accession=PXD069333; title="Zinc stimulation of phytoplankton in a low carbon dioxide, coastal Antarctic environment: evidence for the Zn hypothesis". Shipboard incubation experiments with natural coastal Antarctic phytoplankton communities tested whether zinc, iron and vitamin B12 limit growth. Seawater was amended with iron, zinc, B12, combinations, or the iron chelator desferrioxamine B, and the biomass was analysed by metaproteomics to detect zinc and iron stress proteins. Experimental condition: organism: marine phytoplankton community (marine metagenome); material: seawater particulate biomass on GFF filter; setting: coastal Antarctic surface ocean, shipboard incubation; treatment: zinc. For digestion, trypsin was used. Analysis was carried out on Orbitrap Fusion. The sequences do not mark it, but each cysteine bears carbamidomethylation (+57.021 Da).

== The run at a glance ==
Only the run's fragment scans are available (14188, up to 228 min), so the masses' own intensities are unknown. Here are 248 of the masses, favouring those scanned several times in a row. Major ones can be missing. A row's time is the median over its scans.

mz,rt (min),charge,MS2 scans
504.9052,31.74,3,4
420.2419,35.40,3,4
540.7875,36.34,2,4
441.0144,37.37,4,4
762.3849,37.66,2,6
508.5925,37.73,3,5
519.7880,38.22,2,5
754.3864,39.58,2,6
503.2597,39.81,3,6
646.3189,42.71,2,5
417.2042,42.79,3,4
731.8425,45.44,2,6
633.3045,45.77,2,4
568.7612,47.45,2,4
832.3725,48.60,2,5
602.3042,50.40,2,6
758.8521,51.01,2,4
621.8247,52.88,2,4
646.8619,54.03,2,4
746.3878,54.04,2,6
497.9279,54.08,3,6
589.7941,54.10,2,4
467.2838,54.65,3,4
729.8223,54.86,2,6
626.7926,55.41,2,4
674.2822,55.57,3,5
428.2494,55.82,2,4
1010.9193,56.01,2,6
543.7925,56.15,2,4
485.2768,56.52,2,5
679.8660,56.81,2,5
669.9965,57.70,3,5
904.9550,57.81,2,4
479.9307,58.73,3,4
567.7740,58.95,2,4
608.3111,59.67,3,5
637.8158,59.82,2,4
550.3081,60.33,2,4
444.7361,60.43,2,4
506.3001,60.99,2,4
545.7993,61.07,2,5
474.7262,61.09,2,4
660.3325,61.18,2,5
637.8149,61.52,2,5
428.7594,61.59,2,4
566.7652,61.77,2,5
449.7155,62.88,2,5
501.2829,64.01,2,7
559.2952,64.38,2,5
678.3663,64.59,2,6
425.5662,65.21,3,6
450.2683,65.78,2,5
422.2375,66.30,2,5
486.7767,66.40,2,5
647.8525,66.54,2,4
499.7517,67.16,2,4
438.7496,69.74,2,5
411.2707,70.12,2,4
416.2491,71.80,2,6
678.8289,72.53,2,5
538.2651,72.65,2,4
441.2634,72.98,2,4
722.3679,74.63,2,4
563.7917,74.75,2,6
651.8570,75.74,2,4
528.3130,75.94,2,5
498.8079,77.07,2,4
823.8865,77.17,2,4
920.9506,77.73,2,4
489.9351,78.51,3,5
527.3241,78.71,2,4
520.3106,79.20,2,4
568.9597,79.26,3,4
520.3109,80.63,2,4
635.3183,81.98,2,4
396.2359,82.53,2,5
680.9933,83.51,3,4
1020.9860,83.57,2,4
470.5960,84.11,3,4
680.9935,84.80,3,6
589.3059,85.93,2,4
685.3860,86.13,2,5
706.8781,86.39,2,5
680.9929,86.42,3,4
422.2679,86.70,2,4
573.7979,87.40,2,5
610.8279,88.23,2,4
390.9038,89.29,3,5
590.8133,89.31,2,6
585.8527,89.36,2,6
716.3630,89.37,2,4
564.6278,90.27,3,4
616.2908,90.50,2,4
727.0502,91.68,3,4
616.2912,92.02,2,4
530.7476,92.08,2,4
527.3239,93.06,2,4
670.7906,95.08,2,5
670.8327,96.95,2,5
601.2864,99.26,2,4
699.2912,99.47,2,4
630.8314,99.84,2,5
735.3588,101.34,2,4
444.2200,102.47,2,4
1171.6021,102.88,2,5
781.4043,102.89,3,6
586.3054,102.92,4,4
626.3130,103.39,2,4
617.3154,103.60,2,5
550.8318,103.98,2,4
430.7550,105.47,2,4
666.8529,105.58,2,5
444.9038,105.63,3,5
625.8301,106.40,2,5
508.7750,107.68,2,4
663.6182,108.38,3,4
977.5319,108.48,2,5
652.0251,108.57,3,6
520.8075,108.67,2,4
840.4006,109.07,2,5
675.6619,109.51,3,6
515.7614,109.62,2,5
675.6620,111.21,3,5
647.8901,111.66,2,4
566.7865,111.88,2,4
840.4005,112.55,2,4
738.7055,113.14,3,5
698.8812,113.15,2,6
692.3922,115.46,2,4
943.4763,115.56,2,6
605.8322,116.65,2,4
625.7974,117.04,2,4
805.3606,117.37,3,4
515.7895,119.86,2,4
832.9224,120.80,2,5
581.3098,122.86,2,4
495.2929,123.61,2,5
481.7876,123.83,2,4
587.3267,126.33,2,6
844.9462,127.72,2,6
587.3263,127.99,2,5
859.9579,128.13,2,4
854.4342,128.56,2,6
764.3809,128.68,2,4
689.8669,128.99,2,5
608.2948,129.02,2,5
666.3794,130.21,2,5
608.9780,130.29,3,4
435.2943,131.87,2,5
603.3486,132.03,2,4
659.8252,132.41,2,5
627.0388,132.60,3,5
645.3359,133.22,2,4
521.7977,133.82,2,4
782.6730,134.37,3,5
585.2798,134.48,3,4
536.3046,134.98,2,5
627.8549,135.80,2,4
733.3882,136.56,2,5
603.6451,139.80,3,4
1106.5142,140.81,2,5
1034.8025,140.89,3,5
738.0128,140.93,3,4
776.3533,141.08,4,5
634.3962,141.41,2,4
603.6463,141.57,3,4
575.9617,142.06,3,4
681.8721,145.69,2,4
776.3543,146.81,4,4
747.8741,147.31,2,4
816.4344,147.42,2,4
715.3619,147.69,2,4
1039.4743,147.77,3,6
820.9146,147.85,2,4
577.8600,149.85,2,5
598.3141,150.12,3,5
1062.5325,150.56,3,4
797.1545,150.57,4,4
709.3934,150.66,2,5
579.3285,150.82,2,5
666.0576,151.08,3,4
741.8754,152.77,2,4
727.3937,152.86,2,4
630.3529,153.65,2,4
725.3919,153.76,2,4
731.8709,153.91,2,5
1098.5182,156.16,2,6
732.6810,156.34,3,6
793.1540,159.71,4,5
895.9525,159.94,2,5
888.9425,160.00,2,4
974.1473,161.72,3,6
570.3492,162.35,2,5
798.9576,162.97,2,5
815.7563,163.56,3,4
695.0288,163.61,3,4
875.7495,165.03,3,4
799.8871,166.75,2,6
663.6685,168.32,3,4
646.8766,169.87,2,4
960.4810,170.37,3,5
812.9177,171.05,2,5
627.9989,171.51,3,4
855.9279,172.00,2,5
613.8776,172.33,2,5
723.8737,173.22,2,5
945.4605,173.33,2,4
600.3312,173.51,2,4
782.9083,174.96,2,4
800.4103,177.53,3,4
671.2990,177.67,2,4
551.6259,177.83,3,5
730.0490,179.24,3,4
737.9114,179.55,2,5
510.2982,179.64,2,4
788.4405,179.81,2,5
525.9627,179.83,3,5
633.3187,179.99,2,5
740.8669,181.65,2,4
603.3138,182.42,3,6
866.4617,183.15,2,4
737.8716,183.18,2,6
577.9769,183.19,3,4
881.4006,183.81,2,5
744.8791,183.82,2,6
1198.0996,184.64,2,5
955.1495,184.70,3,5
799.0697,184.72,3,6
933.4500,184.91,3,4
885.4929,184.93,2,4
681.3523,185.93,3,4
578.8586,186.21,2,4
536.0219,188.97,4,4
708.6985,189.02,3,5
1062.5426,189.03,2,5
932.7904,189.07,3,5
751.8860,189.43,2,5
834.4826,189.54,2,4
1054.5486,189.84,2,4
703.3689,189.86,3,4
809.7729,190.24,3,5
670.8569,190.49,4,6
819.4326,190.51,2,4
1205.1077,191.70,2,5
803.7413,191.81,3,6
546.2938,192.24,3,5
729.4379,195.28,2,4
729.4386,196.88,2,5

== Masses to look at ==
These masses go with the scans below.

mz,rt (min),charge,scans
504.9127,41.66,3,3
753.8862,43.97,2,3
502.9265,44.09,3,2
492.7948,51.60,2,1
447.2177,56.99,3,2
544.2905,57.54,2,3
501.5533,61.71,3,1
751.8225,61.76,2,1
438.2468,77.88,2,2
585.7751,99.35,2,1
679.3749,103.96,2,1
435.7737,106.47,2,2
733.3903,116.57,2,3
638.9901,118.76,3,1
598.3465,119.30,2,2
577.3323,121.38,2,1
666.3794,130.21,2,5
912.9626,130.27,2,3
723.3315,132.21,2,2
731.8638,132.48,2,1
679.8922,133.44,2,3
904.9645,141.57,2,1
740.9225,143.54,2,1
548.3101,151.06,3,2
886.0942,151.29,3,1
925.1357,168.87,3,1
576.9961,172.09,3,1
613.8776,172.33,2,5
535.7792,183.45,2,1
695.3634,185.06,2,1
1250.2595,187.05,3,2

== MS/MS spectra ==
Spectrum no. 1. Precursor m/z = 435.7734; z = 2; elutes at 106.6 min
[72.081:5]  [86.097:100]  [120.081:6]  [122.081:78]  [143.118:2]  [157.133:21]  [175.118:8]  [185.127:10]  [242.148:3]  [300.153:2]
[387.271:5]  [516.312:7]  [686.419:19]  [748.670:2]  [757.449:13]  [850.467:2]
Marked peaks: none
Best match: no peptide assigned

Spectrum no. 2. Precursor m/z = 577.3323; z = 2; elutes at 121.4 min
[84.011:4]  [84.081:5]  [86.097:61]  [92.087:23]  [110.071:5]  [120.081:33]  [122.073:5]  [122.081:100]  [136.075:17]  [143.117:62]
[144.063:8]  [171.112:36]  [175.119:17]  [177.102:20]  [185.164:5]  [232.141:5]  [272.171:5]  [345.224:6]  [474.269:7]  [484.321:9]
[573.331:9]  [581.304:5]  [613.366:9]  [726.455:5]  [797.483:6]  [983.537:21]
Marked peaks: 175.12 y1 +R | 272.17 y2 +P | 484.32 y4 +VI | 613.37 y5 +E | 726.46 y6 +L | 797.48 y7 +A | 983.54 y9 +GE | 171.11 b2 +AV | 143.12 a2 | 86.10 immonium L/I
Best match: AVGEALEVIPR
Confidence: 99%
Could also be: none found

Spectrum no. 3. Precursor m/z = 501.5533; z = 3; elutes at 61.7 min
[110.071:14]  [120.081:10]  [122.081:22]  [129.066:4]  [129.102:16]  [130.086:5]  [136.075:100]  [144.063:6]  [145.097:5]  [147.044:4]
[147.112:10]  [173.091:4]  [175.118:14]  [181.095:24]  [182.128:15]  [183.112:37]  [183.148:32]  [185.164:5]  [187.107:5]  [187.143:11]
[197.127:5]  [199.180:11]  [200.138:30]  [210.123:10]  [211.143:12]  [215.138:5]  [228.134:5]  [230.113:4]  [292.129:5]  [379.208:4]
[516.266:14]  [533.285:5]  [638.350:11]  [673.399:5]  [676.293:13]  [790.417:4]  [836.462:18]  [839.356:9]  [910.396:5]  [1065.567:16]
Marked peaks: 175.12 y1 +R | 379.21 y3 +FG | 516.27 y4 +H | 676.29 y5 +C | 839.36 y6 +Y | 910.40 y7 +A | 292.13 b2 +YQ | 110.07 immonium H | 120.08 immonium F | 136.08 immonium Y
Best match: YQETAAYCHFGR
Confidence: 99%
Could also be: none found

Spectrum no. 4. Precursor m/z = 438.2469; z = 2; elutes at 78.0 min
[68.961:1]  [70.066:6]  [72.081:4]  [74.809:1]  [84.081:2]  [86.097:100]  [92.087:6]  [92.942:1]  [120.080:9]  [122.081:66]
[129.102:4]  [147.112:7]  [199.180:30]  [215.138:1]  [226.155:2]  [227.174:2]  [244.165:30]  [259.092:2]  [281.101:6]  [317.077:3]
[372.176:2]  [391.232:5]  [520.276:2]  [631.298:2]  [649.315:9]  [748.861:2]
Marked peaks: 147.11 y1 +K | 244.17 y2 +P | 391.23 y3 +F | 520.28 y4 +E | 649.32 y5 +E | 227.17 b2 +LL | 129.10 y1-H2O | 226.16 y2-H2O | 199.18 a2 | 259.09 internal EE | 372.18 internal LEE | 70.07 immonium P | 84.08 immonium K-NH3 | 86.10 immonium L/I | 120.08 immonium F
Best match: LLEEFPK
Confidence: 45%
Could also be: ILEEFPK, 45%

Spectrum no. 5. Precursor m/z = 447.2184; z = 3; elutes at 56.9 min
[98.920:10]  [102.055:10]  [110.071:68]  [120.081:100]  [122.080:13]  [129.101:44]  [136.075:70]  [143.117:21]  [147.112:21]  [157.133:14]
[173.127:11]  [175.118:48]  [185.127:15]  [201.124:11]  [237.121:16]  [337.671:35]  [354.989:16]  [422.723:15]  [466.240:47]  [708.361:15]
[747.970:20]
Marked peaks: none
Best match: no confident match

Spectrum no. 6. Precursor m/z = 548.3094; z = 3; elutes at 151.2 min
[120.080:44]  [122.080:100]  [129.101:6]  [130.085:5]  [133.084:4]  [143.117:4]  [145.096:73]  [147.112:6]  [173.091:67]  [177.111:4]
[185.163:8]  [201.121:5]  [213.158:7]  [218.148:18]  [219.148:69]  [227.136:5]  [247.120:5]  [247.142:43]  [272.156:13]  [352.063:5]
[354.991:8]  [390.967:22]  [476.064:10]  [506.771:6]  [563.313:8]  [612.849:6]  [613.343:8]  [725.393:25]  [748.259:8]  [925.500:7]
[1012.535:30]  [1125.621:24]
Marked peaks: 147.11 y1 +K | 218.15 y2 +A | 725.39 y6 | 925.50 y8 +SL | 1012.54 y9 +S | 506.77 y9^2 | 1125.62 y10 +L | 563.31 y10^2 | 612.85 y11^2 +V | 173.09 b2 +TA | 272.16 b3 +V | 129.10 y1-H2O | 130.09 y1-NH3 | 201.12 y2-NH3 | 145.10 a2 | 185.16 internal VL-CO | 213.16 internal VL | 219.15 internal VF-CO | 247.14 internal VF | 120.08 immonium F
Best match: TAVFVLSSLHQLEAK
Confidence: 99%
Could also be: none found

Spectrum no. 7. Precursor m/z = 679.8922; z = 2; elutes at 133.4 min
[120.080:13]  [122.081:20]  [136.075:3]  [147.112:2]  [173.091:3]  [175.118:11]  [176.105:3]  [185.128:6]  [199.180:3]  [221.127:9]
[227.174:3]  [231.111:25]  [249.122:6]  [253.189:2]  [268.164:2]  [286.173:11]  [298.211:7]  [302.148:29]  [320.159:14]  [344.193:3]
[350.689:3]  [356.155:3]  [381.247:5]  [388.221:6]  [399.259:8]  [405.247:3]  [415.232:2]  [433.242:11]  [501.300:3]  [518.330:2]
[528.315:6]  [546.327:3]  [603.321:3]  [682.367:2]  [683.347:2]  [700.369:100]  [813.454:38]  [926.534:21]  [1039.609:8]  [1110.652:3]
Marked peaks: 147.11 y1 +K | 813.45 y7 | 926.53 y8 +L | 1039.61 y9 +L | 1110.65 y10 +A | 249.12 b2 +TF | 320.16 b3 +A | 433.24 b4 +L | 546.33 b5 +L | 231.11 b2-H2O | 302.15 b3-H2O | 415.23 b4-H2O | 528.32 b5-H2O | 221.13 a2 | 405.25 a4 | 518.33 a5 | 185.13 internal AL | 199.18 internal LL-CO | 227.17 internal LL | 298.21 internal ALL | 120.08 immonium F
Best match: TFALLSNSHIKK
Confidence: 90%
Could also be: none found

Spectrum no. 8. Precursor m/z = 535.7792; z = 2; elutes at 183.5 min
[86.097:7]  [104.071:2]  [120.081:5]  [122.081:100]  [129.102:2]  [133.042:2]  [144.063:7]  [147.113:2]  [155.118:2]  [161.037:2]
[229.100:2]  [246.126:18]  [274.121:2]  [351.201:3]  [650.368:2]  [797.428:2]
Marked peaks: 147.11 y1 +K | 351.20 y3 +GF | 650.37 y5 +LW | 797.43 y6 +F | 274.12 b2 +CI | 129.10 y1-H2O | 133.04 a1 | 246.13 a2 | 86.10 immonium L/I | 120.08 immonium F
Best match: CIFLWGFK
Confidence: 99%
Could also be: none found

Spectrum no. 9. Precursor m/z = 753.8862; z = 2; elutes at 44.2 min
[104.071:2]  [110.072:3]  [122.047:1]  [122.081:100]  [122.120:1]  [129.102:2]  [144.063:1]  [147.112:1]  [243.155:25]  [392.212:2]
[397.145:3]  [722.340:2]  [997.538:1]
Marked peaks: 147.11 y1 +K | 392.21 y4 +TGS | 997.54 y10 | 397.15 b4 | 129.10 y1-H2O | 110.07 immonium H
Best match: DSHGIAQVAHVTGSK
Confidence: 90%
Could also be: none found

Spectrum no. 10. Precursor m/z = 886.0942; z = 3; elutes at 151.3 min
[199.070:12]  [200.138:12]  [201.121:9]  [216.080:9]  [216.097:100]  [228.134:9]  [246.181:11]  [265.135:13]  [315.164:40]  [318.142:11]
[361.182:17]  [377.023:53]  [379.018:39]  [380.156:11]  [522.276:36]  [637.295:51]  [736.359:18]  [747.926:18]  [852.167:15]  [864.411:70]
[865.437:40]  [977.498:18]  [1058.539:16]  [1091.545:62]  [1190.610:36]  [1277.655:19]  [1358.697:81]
Marked peaks: 361.18 y3 +GER | 637.30 y5 +FE | 736.36 y6 +V | 864.41 y7 +Q | 977.50 y8 +I | 1091.55 y9 +N | 1190.61 y10 +V | 1358.70 y12 +PA | 216.10 b2 +SQ | 315.16 b3 +V | 199.07 b2-NH3 | 200.14 internal QV-CO | 228.13 internal QV
Best match: SQVFSTYQDNQPAVNIQVFEGER
Confidence: 90%
Could also be: none found

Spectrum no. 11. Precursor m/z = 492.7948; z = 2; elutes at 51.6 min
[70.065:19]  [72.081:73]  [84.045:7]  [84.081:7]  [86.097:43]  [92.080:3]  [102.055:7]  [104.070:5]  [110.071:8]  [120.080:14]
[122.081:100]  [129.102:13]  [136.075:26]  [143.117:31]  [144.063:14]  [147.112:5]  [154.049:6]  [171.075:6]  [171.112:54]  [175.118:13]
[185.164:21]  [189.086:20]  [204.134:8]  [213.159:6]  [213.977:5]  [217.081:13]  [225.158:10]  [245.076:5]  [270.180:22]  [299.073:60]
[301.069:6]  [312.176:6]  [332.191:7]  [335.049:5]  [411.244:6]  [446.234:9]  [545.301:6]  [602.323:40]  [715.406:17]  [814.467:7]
Marked peaks: 147.11 y1 +K | 204.13 y2 +G | 332.19 y4 +GA | 446.23 y5 +N | 545.30 y6 +V | 602.32 y7 +G | 715.41 y8 +I | 270.18 b3 +VGL | 129.10 a2 | 72.08 immonium V | 84.08 immonium K-NH3 | 86.10 immonium L/I
Best match: VGLIGVNGAGK
Confidence: 50%
Could also be: VGLLGVNGAGK, 50%

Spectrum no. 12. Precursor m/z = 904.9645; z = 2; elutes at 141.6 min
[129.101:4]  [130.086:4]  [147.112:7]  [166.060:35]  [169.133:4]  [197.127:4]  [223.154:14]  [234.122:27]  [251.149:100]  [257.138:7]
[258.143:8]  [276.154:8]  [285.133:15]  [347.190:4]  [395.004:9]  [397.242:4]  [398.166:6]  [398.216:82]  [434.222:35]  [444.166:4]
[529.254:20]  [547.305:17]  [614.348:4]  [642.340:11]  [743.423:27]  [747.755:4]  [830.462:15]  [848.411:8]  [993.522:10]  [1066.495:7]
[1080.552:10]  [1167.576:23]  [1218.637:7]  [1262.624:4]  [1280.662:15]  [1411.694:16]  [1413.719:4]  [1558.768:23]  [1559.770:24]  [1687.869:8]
Marked peaks: 147.11 y1 +K | 276.15 y2 +E | 347.19 y3 +A | 434.22 y4 +S | 547.31 y5 +I | 743.42 y7 +PV | 830.46 y8 +S | 993.52 y9 +Y | 1080.55 y10 +S | 1167.58 y11 +S | 1280.66 y12 +L | 1411.69 y13 +M | 1558.77 y14 +F | 848.41 y15^2 +H | 251.15 b2 +IH | 398.22 b3 +F | 529.25 b4 +M | 642.34 b5 +L | 1066.50 b9 | 1262.62 b11 +PV | 129.10 y1-H2O | 130.09 y1-NH3 | 258.14 y2-H2O | 223.15 a2 | 614.35 a5 | 169.13 internal PV-CO | 197.13 internal PV | 257.14 internal HF-CO | 285.13 internal HF | 397.24 internal SPVI | 1559.77 y14 M+1
Best match: IHFMLSSYSPVISAEK
Confidence: 99%
Could also be: none found

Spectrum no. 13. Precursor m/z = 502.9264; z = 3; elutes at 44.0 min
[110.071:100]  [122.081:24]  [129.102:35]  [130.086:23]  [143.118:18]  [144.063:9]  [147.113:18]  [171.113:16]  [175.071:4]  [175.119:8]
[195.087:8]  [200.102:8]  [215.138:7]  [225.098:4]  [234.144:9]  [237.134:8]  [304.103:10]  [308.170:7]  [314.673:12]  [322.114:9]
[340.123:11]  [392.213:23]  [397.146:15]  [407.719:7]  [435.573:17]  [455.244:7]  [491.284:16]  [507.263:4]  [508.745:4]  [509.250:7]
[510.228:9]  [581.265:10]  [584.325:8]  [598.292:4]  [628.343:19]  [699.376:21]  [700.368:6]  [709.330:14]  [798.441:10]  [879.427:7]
Same neutral mass as scan 9, in a different charge state and at about the same time. The peaks in common include scan 9's b4, y1 and y4.
Marked peaks: 147.11 y1 +K | 234.14 y2 +S | 392.21 y4 +TG | 491.28 y5 +V | 628.34 y6 +H | 314.67 y6^2 | 699.38 y7 +A | 798.44 y8 +V | 584.33 y12^2 | 435.57 y13^3 +H | 340.12 b3 +DSH | 397.15 b4 +G | 510.23 b5 +I | 581.27 b6 +A | 709.33 b7 +Q | 879.43 b9 +VA | 508.75 b10^2 +H | 129.10 y1-H2O | 130.09 y1-NH3 | 455.24 y9-NH3^2 | 322.11 b3-H2O | 175.07 a2 | 143.12 internal GI-CO | 171.11 internal GI | 195.09 internal HG | 200.10 internal AQ | 225.10 internal SH | 237.13 internal HV | 308.17 internal HGI | 110.07 immonium H
Best match: DSHGIAQVAHVTGSK
Confidence: 99%
Could also be: none found

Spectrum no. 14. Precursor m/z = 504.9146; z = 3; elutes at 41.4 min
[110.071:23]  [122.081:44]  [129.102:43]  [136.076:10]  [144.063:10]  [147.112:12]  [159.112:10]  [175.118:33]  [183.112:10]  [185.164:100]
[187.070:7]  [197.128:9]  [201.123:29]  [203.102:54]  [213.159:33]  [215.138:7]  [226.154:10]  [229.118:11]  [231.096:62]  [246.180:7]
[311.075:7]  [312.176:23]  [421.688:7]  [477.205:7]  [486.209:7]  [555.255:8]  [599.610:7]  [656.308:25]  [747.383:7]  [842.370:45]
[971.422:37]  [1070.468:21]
Marked peaks: 175.12 y1 +R | 312.18 y2 +H | 555.26 y4 +NE | 656.31 y5 +T | 842.37 y7 +GE | 421.69 y7^2 | 971.42 y8 +E | 486.21 y8^2 | 1070.47 y9 +V | 213.16 b2 +VL | 477.21 y8-H2O^2 | 185.16 a2 | 187.07 internal EG | 197.13 internal LT-H2O | 201.12 internal EV-CO | 203.10 internal TE-CO | 215.14 internal LT | 229.12 internal EV | 231.10 internal TE | 110.07 immonium H
Best match: VLTEVEGETNEHR
Confidence: 99%
Could also be: none found

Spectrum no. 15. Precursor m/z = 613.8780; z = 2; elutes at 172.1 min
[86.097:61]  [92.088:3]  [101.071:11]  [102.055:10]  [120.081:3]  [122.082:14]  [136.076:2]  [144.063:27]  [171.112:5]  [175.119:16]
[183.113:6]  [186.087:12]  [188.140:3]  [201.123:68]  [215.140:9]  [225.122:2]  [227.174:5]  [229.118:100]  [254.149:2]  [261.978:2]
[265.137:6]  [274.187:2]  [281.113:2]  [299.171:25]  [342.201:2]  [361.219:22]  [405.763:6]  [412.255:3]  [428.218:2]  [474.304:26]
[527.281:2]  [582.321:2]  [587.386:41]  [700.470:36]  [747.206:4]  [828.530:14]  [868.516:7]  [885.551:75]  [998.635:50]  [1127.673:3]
Marked peaks: none
Best match: none found

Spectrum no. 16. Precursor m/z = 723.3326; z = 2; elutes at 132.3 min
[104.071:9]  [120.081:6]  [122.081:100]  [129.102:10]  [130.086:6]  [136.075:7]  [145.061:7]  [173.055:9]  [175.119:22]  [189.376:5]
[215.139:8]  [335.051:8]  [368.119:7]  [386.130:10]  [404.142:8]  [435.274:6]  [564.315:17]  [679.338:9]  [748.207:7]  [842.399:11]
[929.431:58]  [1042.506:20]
Marked peaks: 175.12 y1 +R | 435.27 y3 +FI | 564.32 y4 +E | 679.34 y5 +D | 842.40 y6 +Y | 929.43 y7 +S | 173.06 b2 +DG | 145.06 a2 | 120.08 immonium F | 136.08 immonium Y
Best match: DGSGTVSYDEFIR
Confidence: 99%
Could also be: none found

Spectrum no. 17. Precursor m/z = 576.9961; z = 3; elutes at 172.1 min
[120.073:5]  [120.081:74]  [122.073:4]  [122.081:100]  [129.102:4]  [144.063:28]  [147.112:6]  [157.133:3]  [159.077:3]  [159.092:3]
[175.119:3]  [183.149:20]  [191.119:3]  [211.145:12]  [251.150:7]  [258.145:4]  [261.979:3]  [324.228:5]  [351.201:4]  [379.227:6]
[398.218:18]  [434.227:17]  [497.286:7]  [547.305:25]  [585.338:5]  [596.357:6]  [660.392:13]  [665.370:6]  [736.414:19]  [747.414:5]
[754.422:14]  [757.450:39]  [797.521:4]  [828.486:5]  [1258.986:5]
Marked peaks: 147.11 y1 +K | 434.23 y4 +SAE | 547.31 y5 +I | 660.39 y6 +I | 757.45 y7 +P | 379.23 y7^2 | 828.49 y8 +A | 251.15 b2 +IH | 398.22 b3 +F | 497.29 b4 +V | 596.36 b5 +V | 754.42 b7 +SA | 129.10 y1-H2O | 258.15 y2-H2O | 665.37 b6-H2O | 736.41 b7-H2O | 159.08 internal SA | 183.15 internal PI-CO | 211.15 internal PI | 324.23 internal PII | 120.08 immonium F
Best match: IHFVVSAFAPIISAEK
Confidence: 99%
Could also be: none found

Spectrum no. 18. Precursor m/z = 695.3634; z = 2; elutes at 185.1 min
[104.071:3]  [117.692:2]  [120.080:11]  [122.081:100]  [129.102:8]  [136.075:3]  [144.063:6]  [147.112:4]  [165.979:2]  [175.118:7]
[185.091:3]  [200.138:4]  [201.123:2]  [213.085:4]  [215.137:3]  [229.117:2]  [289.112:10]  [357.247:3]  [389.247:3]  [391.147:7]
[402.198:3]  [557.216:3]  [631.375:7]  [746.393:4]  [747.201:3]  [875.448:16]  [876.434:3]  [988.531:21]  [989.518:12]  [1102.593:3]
Marked peaks: 175.12 y1 +R | 389.25 y3 +TL | 631.38 y5 +LE | 746.39 y6 +D | 875.45 y7 +E | 988.53 y8 +I | 289.11 b3 +SSN | 402.20 b4 +I
Best match: SSNIIEDLETLR
Confidence: 99%
Could also be: none found

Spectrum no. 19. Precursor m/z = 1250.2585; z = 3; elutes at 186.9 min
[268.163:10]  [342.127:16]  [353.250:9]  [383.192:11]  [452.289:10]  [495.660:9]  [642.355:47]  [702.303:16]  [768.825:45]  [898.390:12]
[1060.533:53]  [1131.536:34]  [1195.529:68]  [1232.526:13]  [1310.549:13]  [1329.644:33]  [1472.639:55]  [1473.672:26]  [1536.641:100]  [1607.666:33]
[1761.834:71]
Marked peaks: 898.39 y7 | 1195.53 y10 +PAE | 1310.55 y11 +D | 1536.64 y13 +PE | 768.83 y13^2 | 1607.67 y14 +A | 642.36 b6 | 1060.53 b10 | 1329.64 b13 +PGD | 1761.83 b17 | 1472.64 y13-CH4SO | 268.16 internal PLG | 342.13 internal PED | 383.19 internal PGDL
Best match: AETALRPGYTPGDLGFDPLGLAPEDPAEFAEM(ox)QEK
Confidence: 90%
Could also be: none found

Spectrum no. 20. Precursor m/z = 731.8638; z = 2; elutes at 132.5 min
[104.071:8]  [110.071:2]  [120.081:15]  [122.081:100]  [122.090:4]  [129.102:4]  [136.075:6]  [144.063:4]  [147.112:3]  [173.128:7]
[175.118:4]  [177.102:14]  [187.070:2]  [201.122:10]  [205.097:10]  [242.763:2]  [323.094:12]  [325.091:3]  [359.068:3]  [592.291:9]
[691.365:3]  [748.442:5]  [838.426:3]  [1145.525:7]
Marked peaks: 147.11 y1 +K | 592.29 y5 | 691.37 y6 +V | 838.43 y7 +F | 205.10 b2 +GF | 129.10 y1-H2O | 177.10 a2 | 120.08 immonium F | 136.08 immonium Y
Best match: GFISGYFVTNTEK
Confidence: 99%
Could also be: none found

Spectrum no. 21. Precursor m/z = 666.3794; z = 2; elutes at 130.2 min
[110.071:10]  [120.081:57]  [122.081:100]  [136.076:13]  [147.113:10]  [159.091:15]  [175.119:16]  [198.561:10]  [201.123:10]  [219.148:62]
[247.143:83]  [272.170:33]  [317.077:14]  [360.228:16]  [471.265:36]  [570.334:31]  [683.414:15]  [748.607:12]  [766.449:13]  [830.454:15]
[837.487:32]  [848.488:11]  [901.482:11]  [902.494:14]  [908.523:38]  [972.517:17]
Marked peaks: 175.12 y1 +R | 272.17 y2 +P | 471.27 y4 +AQ | 570.33 y5 +V | 683.41 y6 +L | 830.45 y7 +M(ox) | 901.48 y8 +A | 972.52 y9 +A | 247.14 b2 +VF | 360.23 b3 +L | 766.45 y7-CH4SO | 837.49 y8-CH4SO | 908.52 y9-CH4SO | 219.15 a2 | 120.08 immonium F
Best match: VFLAAM(ox)LVAQPR
Confidence: 99%
Could also be: none found

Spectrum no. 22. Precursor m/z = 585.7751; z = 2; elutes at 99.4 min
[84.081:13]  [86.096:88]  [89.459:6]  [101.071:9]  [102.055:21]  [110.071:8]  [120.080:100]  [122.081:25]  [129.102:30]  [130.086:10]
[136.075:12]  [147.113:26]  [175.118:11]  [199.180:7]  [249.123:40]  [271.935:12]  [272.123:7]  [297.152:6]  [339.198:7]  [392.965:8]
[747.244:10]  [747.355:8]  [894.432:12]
Marked peaks: none
Best match: unassigned

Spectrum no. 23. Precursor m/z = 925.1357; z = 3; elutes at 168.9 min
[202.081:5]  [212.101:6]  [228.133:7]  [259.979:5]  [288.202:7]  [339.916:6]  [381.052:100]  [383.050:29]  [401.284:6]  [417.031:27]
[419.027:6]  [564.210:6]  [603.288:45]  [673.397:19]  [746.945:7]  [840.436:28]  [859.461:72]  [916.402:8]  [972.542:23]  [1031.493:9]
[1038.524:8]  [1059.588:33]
Marked peaks: 288.20 y2 +LR | 401.28 y3 +I | 673.40 y6 +SNA | 859.46 y8 +GE | 972.54 y9 +L | 1059.59 y10 +S | 228.13 b2 +LN | 840.44 b7 | 1038.52 b9 +PT | 202.08 internal SN
Best match: LNAYQHIPTLEDGDFSLGESNAILR
Confidence: 90%
Could also be: none found

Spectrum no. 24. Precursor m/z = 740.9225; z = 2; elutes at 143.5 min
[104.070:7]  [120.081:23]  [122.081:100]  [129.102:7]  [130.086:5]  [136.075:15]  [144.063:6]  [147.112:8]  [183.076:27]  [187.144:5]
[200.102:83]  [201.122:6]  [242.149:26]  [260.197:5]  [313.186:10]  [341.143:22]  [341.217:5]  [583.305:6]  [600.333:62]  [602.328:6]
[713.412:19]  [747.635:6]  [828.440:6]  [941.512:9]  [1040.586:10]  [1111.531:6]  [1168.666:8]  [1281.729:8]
Marked peaks: 147.11 y1 +K | 260.20 y2 +I | 600.33 y5 +PNE | 713.41 y6 +I | 828.44 y7 +D | 941.51 y8 +L | 1040.59 y9 +V | 1168.67 y10 +Q | 1281.73 y11 +I | 200.10 b2 +AQ | 313.19 b3 +I | 129.10 y1-H2O | 130.09 y1-NH3 | 583.31 y5-NH3 | 183.08 b2-NH3 | 242.15 internal QI | 341.14 internal PNE | 341.22 internal IQV
Best match: AQIQVLDIPNEIK
Confidence: 99%
Could also be: none found

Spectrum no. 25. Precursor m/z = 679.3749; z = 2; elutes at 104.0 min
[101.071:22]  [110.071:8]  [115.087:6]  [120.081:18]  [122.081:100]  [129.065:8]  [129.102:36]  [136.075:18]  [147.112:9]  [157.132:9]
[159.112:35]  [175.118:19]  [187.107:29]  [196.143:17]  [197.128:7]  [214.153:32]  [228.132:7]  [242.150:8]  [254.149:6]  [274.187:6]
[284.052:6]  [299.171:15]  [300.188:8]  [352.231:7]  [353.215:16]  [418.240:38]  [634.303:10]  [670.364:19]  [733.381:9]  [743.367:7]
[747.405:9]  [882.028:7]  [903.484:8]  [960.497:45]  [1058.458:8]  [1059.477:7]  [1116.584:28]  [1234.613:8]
Marked peaks: 175.12 y1 +R | 274.19 y2 +V | 418.24 y4 +GS | 634.30 y6 +TD | 733.38 y7 +V | 903.48 y9 +GL | 960.50 y10 +G | 1116.58 y12 +GV | 242.15 b2 +QL | 299.17 b3 +G | 101.07 a1 | 214.15 a2 | 670.36 precursor-H2O^2 | 228.13 internal GGL
Best match: QLGVGGLVTDGSVR
Confidence: 99%
Could also be: none found

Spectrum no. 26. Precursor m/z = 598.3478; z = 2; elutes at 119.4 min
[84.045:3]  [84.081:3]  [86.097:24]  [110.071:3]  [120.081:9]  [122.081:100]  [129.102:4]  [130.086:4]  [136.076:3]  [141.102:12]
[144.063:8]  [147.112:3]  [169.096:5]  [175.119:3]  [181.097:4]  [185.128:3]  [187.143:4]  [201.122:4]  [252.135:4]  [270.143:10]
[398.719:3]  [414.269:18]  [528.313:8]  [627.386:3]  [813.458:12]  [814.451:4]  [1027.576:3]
Marked peaks: 147.11 y1 +K | 414.27 y4 +PGL | 528.31 y5 +N | 627.39 y6 +V | 813.46 y7 +W | 169.10 b2 +AP | 270.14 b3 +T | 129.10 y1-H2O | 130.09 y1-NH3 | 398.72 y7-NH3^2 | 252.14 b3-H2O | 141.10 a2 | 84.08 immonium K-NH3 | 86.10 immonium L/I
Best match: APTIWVNPGLK
Confidence: 99%
Could also be: none found

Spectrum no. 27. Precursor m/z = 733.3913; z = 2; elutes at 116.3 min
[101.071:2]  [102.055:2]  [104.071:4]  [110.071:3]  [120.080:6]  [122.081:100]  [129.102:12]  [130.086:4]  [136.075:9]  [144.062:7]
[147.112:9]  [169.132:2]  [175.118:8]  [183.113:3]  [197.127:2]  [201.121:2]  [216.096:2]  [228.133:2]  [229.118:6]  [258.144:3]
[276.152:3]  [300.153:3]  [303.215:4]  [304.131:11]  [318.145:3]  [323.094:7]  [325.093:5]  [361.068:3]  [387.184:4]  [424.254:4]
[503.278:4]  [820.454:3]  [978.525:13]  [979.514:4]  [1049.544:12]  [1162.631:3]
Marked peaks: 147.11 y1 +K | 276.15 y2 +E | 503.28 y4 +VQ | 820.45 y7 +GFL | 978.53 y9 +SA | 1049.54 y10 +A | 1162.63 y11 +L | 304.13 b3 +VGM(ox) | 130.09 y1-NH3 | 258.14 y2-H2O | 387.18 y3-NH3 | 424.25 b5-CH4SO | 129.10 a2 | 216.10 internal SAG | 318.15 internal GM(ox)L | 101.07 immonium Q | 102.06 immonium E | 120.08 immonium F
Best match: VGM(ox)LASAGFLVQEK
Confidence: 99%
Could also be: none found

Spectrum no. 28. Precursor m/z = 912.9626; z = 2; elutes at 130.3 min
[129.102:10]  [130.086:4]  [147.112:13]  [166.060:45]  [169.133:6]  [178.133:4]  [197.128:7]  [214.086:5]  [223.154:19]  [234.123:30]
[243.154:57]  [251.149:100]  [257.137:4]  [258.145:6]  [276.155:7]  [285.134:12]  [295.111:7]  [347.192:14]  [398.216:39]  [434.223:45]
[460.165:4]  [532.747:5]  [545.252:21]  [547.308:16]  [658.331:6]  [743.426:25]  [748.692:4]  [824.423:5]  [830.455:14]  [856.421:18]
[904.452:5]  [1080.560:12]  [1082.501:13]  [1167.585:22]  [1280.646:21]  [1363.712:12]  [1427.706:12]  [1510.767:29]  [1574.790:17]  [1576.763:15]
Relative to scan 12, this peptide measures about 16.00 Da heavier. Recurring here: scan 12's y2, y3, y4, y5, y7, y8, y10 and y11. Shifted by that mass: that scan's b4 to 545.25, b5 to 658.33, b9 to 1082.50, y13 to 1427.71, y14 to 1574.79.
Marked peaks: 147.11 y1 +K | 276.16 y2 +E | 347.19 y3 +A | 434.22 y4 +S | 547.31 y5 +I | 743.43 y7 +PV | 830.46 y8 +S | 1080.56 y10 +SY | 1167.59 y11 +S | 1427.71 y13 +M(ox)L | 1574.79 y14 +F | 856.42 y15^2 +H | 251.15 b2 +IH | 398.22 b3 +F | 545.25 b4 +M(ox) | 658.33 b5 +L | 1082.50 b9 | 129.10 y1-H2O | 130.09 y1-NH3 | 258.15 y2-H2O | 1363.71 y13-CH4SO | 1510.77 y14-CH4SO | 824.42 y15-CH4SO^2 | 532.75 b9-H2O^2 | 223.15 a2 | 904.45 precursor-NH3^2 | 169.13 internal PV-CO | 197.13 internal PV | 257.14 internal HF-CO | 285.13 internal HF | 295.11 internal FM(ox)
Best match: IHFM(ox)LSSYSPVISAEK
Confidence: 99%
Could also be: none found

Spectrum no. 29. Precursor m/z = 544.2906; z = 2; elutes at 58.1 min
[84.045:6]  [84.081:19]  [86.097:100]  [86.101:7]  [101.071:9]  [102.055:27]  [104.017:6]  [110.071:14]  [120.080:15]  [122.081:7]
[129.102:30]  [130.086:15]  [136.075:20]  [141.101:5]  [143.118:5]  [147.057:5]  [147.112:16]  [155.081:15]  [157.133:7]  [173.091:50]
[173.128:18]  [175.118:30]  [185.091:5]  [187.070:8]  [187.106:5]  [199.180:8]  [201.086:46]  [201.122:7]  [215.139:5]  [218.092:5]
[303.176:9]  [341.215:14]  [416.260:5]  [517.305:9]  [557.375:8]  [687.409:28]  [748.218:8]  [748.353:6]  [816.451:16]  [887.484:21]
Marked peaks: 175.12 y1 +R | 303.18 y2 +Q | 416.26 y3 +L | 517.31 y4 +T | 687.41 y6 +GL | 816.45 y7 +E | 887.48 y8 +A | 201.09 b2 +AE | 173.09 a2 | 187.07 internal EG | 215.14 internal LT | 84.05 immonium E-H2O | 86.10 immonium L/I | 101.07 immonium Q | 102.06 immonium E
Best match: AEAEGLTLQR
Confidence: 99%
Could also be: none found

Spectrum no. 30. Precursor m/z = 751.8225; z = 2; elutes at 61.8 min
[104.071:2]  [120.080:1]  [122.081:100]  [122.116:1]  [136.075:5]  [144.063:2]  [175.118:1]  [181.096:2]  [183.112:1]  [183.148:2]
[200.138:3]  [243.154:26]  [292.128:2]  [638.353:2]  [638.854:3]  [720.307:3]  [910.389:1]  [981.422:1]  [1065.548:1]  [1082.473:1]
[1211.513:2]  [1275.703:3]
The same neutral mass as scan 3, in a different charge state and at about the same time. Recurring here: scan 3's b2, y1 and y7.
Marked peaks: 175.12 y1 +R | 910.39 y7 | 981.42 y8 +A | 1082.47 y9 +T | 1211.51 y10 +E | 292.13 b2 +YQ | 120.08 immonium F | 136.08 immonium Y
Best match: YQETAAYCHFGR
Confidence: 90%
Could also be: none found

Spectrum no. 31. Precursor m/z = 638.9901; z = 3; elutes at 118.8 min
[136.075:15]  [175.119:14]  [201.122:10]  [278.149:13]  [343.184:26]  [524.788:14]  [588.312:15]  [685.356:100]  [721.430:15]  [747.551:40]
Marked peaks: 175.12 y1 +R | 588.31 y6 | 343.18 y7^2 +P | 685.36 b7
Best match: TQLAEAAATMEIPPSATGR
Confidence: 60%
Could also be: none found

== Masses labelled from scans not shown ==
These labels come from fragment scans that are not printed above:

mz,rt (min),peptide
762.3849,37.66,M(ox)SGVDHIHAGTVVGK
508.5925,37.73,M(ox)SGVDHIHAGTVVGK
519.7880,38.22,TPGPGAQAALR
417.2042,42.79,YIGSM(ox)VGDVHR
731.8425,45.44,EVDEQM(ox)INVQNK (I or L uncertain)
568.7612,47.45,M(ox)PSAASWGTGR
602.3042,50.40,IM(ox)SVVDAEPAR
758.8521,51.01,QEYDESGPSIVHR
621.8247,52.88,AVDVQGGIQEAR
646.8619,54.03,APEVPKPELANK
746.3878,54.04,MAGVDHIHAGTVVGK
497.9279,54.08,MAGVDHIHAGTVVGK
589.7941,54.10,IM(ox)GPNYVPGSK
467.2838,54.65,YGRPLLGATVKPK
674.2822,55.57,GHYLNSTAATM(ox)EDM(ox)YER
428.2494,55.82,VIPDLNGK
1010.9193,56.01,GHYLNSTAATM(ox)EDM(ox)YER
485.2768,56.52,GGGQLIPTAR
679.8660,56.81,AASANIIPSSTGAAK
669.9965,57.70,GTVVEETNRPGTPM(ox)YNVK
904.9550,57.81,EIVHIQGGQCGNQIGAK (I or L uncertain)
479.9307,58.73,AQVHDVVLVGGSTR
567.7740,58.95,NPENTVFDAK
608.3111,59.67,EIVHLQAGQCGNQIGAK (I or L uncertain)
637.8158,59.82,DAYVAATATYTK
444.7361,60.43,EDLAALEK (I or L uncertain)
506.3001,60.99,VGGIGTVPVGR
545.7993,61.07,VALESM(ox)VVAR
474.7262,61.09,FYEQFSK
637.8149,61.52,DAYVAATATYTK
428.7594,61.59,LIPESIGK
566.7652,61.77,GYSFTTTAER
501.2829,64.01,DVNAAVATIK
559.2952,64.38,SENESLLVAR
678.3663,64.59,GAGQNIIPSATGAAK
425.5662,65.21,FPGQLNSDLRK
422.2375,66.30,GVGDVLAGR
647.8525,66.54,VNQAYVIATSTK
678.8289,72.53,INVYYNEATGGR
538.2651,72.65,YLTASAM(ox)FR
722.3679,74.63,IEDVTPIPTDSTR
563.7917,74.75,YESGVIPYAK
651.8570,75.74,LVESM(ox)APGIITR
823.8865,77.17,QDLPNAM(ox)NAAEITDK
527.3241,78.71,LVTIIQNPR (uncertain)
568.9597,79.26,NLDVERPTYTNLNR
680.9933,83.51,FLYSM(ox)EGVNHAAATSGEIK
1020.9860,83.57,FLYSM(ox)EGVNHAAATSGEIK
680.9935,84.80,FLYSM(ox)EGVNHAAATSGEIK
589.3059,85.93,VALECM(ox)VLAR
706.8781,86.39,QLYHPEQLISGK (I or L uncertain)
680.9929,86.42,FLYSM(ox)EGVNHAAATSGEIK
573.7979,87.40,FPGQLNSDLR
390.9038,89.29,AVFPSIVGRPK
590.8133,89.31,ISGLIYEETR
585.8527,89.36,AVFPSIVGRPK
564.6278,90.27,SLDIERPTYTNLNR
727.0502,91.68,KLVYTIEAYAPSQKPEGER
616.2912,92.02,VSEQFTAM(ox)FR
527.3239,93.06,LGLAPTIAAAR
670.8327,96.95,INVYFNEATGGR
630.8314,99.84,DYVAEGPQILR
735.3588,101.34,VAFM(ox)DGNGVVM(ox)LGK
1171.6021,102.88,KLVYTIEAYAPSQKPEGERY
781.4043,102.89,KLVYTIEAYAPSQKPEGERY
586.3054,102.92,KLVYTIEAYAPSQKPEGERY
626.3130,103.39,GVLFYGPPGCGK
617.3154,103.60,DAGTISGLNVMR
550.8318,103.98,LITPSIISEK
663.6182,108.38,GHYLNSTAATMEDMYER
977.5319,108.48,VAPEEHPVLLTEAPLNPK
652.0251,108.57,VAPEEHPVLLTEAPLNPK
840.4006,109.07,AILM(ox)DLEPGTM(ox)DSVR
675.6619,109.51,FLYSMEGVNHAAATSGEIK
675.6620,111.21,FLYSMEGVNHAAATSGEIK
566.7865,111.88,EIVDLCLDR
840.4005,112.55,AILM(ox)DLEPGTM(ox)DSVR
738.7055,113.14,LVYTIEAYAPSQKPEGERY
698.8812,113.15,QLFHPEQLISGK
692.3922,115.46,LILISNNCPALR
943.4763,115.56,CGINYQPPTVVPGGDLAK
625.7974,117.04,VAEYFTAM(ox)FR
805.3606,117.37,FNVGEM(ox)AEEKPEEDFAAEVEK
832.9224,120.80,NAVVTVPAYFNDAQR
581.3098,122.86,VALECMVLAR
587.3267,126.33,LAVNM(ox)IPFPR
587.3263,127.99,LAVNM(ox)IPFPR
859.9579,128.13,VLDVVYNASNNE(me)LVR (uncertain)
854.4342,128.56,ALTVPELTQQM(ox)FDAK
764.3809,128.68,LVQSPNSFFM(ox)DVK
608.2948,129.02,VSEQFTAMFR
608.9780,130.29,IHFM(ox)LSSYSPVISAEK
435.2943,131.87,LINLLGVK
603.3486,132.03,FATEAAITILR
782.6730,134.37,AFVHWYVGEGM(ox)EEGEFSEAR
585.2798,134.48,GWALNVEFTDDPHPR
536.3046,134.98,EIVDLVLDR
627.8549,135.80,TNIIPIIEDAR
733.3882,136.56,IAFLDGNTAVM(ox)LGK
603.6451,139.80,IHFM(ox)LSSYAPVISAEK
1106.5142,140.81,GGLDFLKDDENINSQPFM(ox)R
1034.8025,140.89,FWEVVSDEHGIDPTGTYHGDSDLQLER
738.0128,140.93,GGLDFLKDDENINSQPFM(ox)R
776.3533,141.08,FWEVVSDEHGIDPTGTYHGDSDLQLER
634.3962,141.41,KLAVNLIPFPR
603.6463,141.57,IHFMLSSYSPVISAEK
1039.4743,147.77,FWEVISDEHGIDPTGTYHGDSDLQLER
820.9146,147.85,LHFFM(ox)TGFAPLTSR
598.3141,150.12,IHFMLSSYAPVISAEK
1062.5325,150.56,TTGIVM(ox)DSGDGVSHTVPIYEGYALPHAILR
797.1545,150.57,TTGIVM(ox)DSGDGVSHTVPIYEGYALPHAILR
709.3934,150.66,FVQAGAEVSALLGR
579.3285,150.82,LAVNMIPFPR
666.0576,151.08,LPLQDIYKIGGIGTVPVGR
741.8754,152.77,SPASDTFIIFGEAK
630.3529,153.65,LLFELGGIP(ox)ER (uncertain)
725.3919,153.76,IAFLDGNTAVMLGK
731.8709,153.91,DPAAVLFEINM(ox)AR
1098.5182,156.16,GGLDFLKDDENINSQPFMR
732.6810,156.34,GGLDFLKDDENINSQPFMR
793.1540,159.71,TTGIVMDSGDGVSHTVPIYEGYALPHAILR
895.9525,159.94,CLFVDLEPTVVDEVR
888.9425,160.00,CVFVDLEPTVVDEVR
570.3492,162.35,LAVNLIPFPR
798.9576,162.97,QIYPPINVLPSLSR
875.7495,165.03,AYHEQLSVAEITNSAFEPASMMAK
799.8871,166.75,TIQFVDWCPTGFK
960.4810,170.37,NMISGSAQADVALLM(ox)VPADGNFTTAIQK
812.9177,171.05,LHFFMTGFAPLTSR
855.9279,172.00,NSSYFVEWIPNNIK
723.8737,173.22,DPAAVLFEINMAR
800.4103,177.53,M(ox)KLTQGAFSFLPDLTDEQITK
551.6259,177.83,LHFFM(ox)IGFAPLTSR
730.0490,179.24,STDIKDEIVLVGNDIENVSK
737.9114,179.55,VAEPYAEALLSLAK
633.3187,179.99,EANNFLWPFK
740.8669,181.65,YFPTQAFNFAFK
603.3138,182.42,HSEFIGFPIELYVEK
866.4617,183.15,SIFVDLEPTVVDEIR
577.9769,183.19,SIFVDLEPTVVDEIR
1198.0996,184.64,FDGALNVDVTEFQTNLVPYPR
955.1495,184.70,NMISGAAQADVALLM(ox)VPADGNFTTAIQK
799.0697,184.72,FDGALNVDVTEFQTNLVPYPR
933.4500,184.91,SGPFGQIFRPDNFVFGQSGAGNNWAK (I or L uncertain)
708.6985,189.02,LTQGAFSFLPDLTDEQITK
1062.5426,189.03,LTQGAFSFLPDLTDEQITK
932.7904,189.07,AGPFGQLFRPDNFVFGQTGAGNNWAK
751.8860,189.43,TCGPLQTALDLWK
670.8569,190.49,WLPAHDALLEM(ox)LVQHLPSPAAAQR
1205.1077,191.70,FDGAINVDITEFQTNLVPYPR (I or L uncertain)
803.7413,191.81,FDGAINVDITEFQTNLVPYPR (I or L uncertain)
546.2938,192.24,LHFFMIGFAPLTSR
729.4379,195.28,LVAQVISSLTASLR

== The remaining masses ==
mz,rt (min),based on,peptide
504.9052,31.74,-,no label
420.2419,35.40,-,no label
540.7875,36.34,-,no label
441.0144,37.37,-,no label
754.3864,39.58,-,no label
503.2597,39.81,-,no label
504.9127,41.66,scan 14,VLTEVEGETNEHR
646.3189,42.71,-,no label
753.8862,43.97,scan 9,DSHGIAQVAHVTGSK
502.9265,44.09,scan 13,DSHGIAQVAHVTGSK
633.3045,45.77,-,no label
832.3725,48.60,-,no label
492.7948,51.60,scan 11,VGLIGVNGAGK (I or L uncertain)
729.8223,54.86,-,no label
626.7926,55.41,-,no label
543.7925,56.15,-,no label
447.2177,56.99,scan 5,no label
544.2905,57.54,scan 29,AEAEGLTLQR
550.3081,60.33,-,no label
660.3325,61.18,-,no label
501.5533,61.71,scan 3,YQETAAYCHFGR
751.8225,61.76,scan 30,YQETAAYCHFGR
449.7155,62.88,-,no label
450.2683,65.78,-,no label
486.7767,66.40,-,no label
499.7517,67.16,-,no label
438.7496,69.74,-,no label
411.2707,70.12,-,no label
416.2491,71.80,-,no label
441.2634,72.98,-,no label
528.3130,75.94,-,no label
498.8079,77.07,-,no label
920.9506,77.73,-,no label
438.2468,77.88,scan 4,LLEEFPK (I or L uncertain)
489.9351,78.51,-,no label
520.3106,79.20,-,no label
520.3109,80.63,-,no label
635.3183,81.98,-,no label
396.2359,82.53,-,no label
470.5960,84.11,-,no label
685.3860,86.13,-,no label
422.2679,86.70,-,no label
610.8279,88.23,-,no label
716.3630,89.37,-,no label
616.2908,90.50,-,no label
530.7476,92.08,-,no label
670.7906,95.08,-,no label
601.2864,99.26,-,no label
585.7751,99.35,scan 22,no label
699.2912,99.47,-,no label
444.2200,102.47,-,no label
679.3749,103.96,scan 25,QLGVGGLVTDGSVR
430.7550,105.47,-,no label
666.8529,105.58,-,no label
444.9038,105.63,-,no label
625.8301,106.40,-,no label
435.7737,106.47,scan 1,no label
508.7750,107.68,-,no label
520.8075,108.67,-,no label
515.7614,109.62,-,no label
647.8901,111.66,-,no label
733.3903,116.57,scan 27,VGM(ox)LASAGFLVQEK
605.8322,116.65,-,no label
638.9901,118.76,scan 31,TQLAEAAATMEIPPSATGR (uncertain)
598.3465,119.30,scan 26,APTIWVNPGLK
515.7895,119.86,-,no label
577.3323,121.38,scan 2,AVGEALEVIPR
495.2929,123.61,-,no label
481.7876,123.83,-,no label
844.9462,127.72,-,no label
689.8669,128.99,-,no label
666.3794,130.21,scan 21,VFLAAM(ox)LVAQPR
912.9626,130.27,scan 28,IHFM(ox)LSSYSPVISAEK
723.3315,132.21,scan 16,DGSGTVSYDEFIR
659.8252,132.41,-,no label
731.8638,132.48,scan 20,GFISGYFVTNTEK
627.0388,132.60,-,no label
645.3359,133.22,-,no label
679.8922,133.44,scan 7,TFALLSNSHIKK
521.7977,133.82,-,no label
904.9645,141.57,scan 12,IHFMLSSYSPVISAEK
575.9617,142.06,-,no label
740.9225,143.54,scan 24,AQIQVLDIPNEIK
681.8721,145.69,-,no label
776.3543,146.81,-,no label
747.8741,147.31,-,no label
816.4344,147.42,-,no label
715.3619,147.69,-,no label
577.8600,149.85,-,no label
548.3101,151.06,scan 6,TAVFVLSSLHQLEAK
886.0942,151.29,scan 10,SQVFSTYQDNQPAVNIQVFEGER
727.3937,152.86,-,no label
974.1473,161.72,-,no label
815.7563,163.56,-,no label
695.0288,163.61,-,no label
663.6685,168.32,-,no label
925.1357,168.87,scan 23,LNAYQHIPTLEDGDFSLGESNAILR
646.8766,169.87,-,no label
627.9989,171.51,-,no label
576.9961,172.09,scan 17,IHFVVSAFAPIISAEK
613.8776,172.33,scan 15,no label
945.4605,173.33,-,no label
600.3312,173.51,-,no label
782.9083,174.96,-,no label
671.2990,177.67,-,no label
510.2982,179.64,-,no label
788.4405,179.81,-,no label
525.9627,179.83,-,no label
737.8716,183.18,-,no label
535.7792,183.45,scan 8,CIFLWGFK
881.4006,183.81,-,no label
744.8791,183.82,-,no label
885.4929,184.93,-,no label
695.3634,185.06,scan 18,SSNIIEDLETLR
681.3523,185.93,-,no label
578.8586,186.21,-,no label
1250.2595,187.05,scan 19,AETALRPGYTPGDLGFDPLGLAPEDPAEFAEM(ox)QEK
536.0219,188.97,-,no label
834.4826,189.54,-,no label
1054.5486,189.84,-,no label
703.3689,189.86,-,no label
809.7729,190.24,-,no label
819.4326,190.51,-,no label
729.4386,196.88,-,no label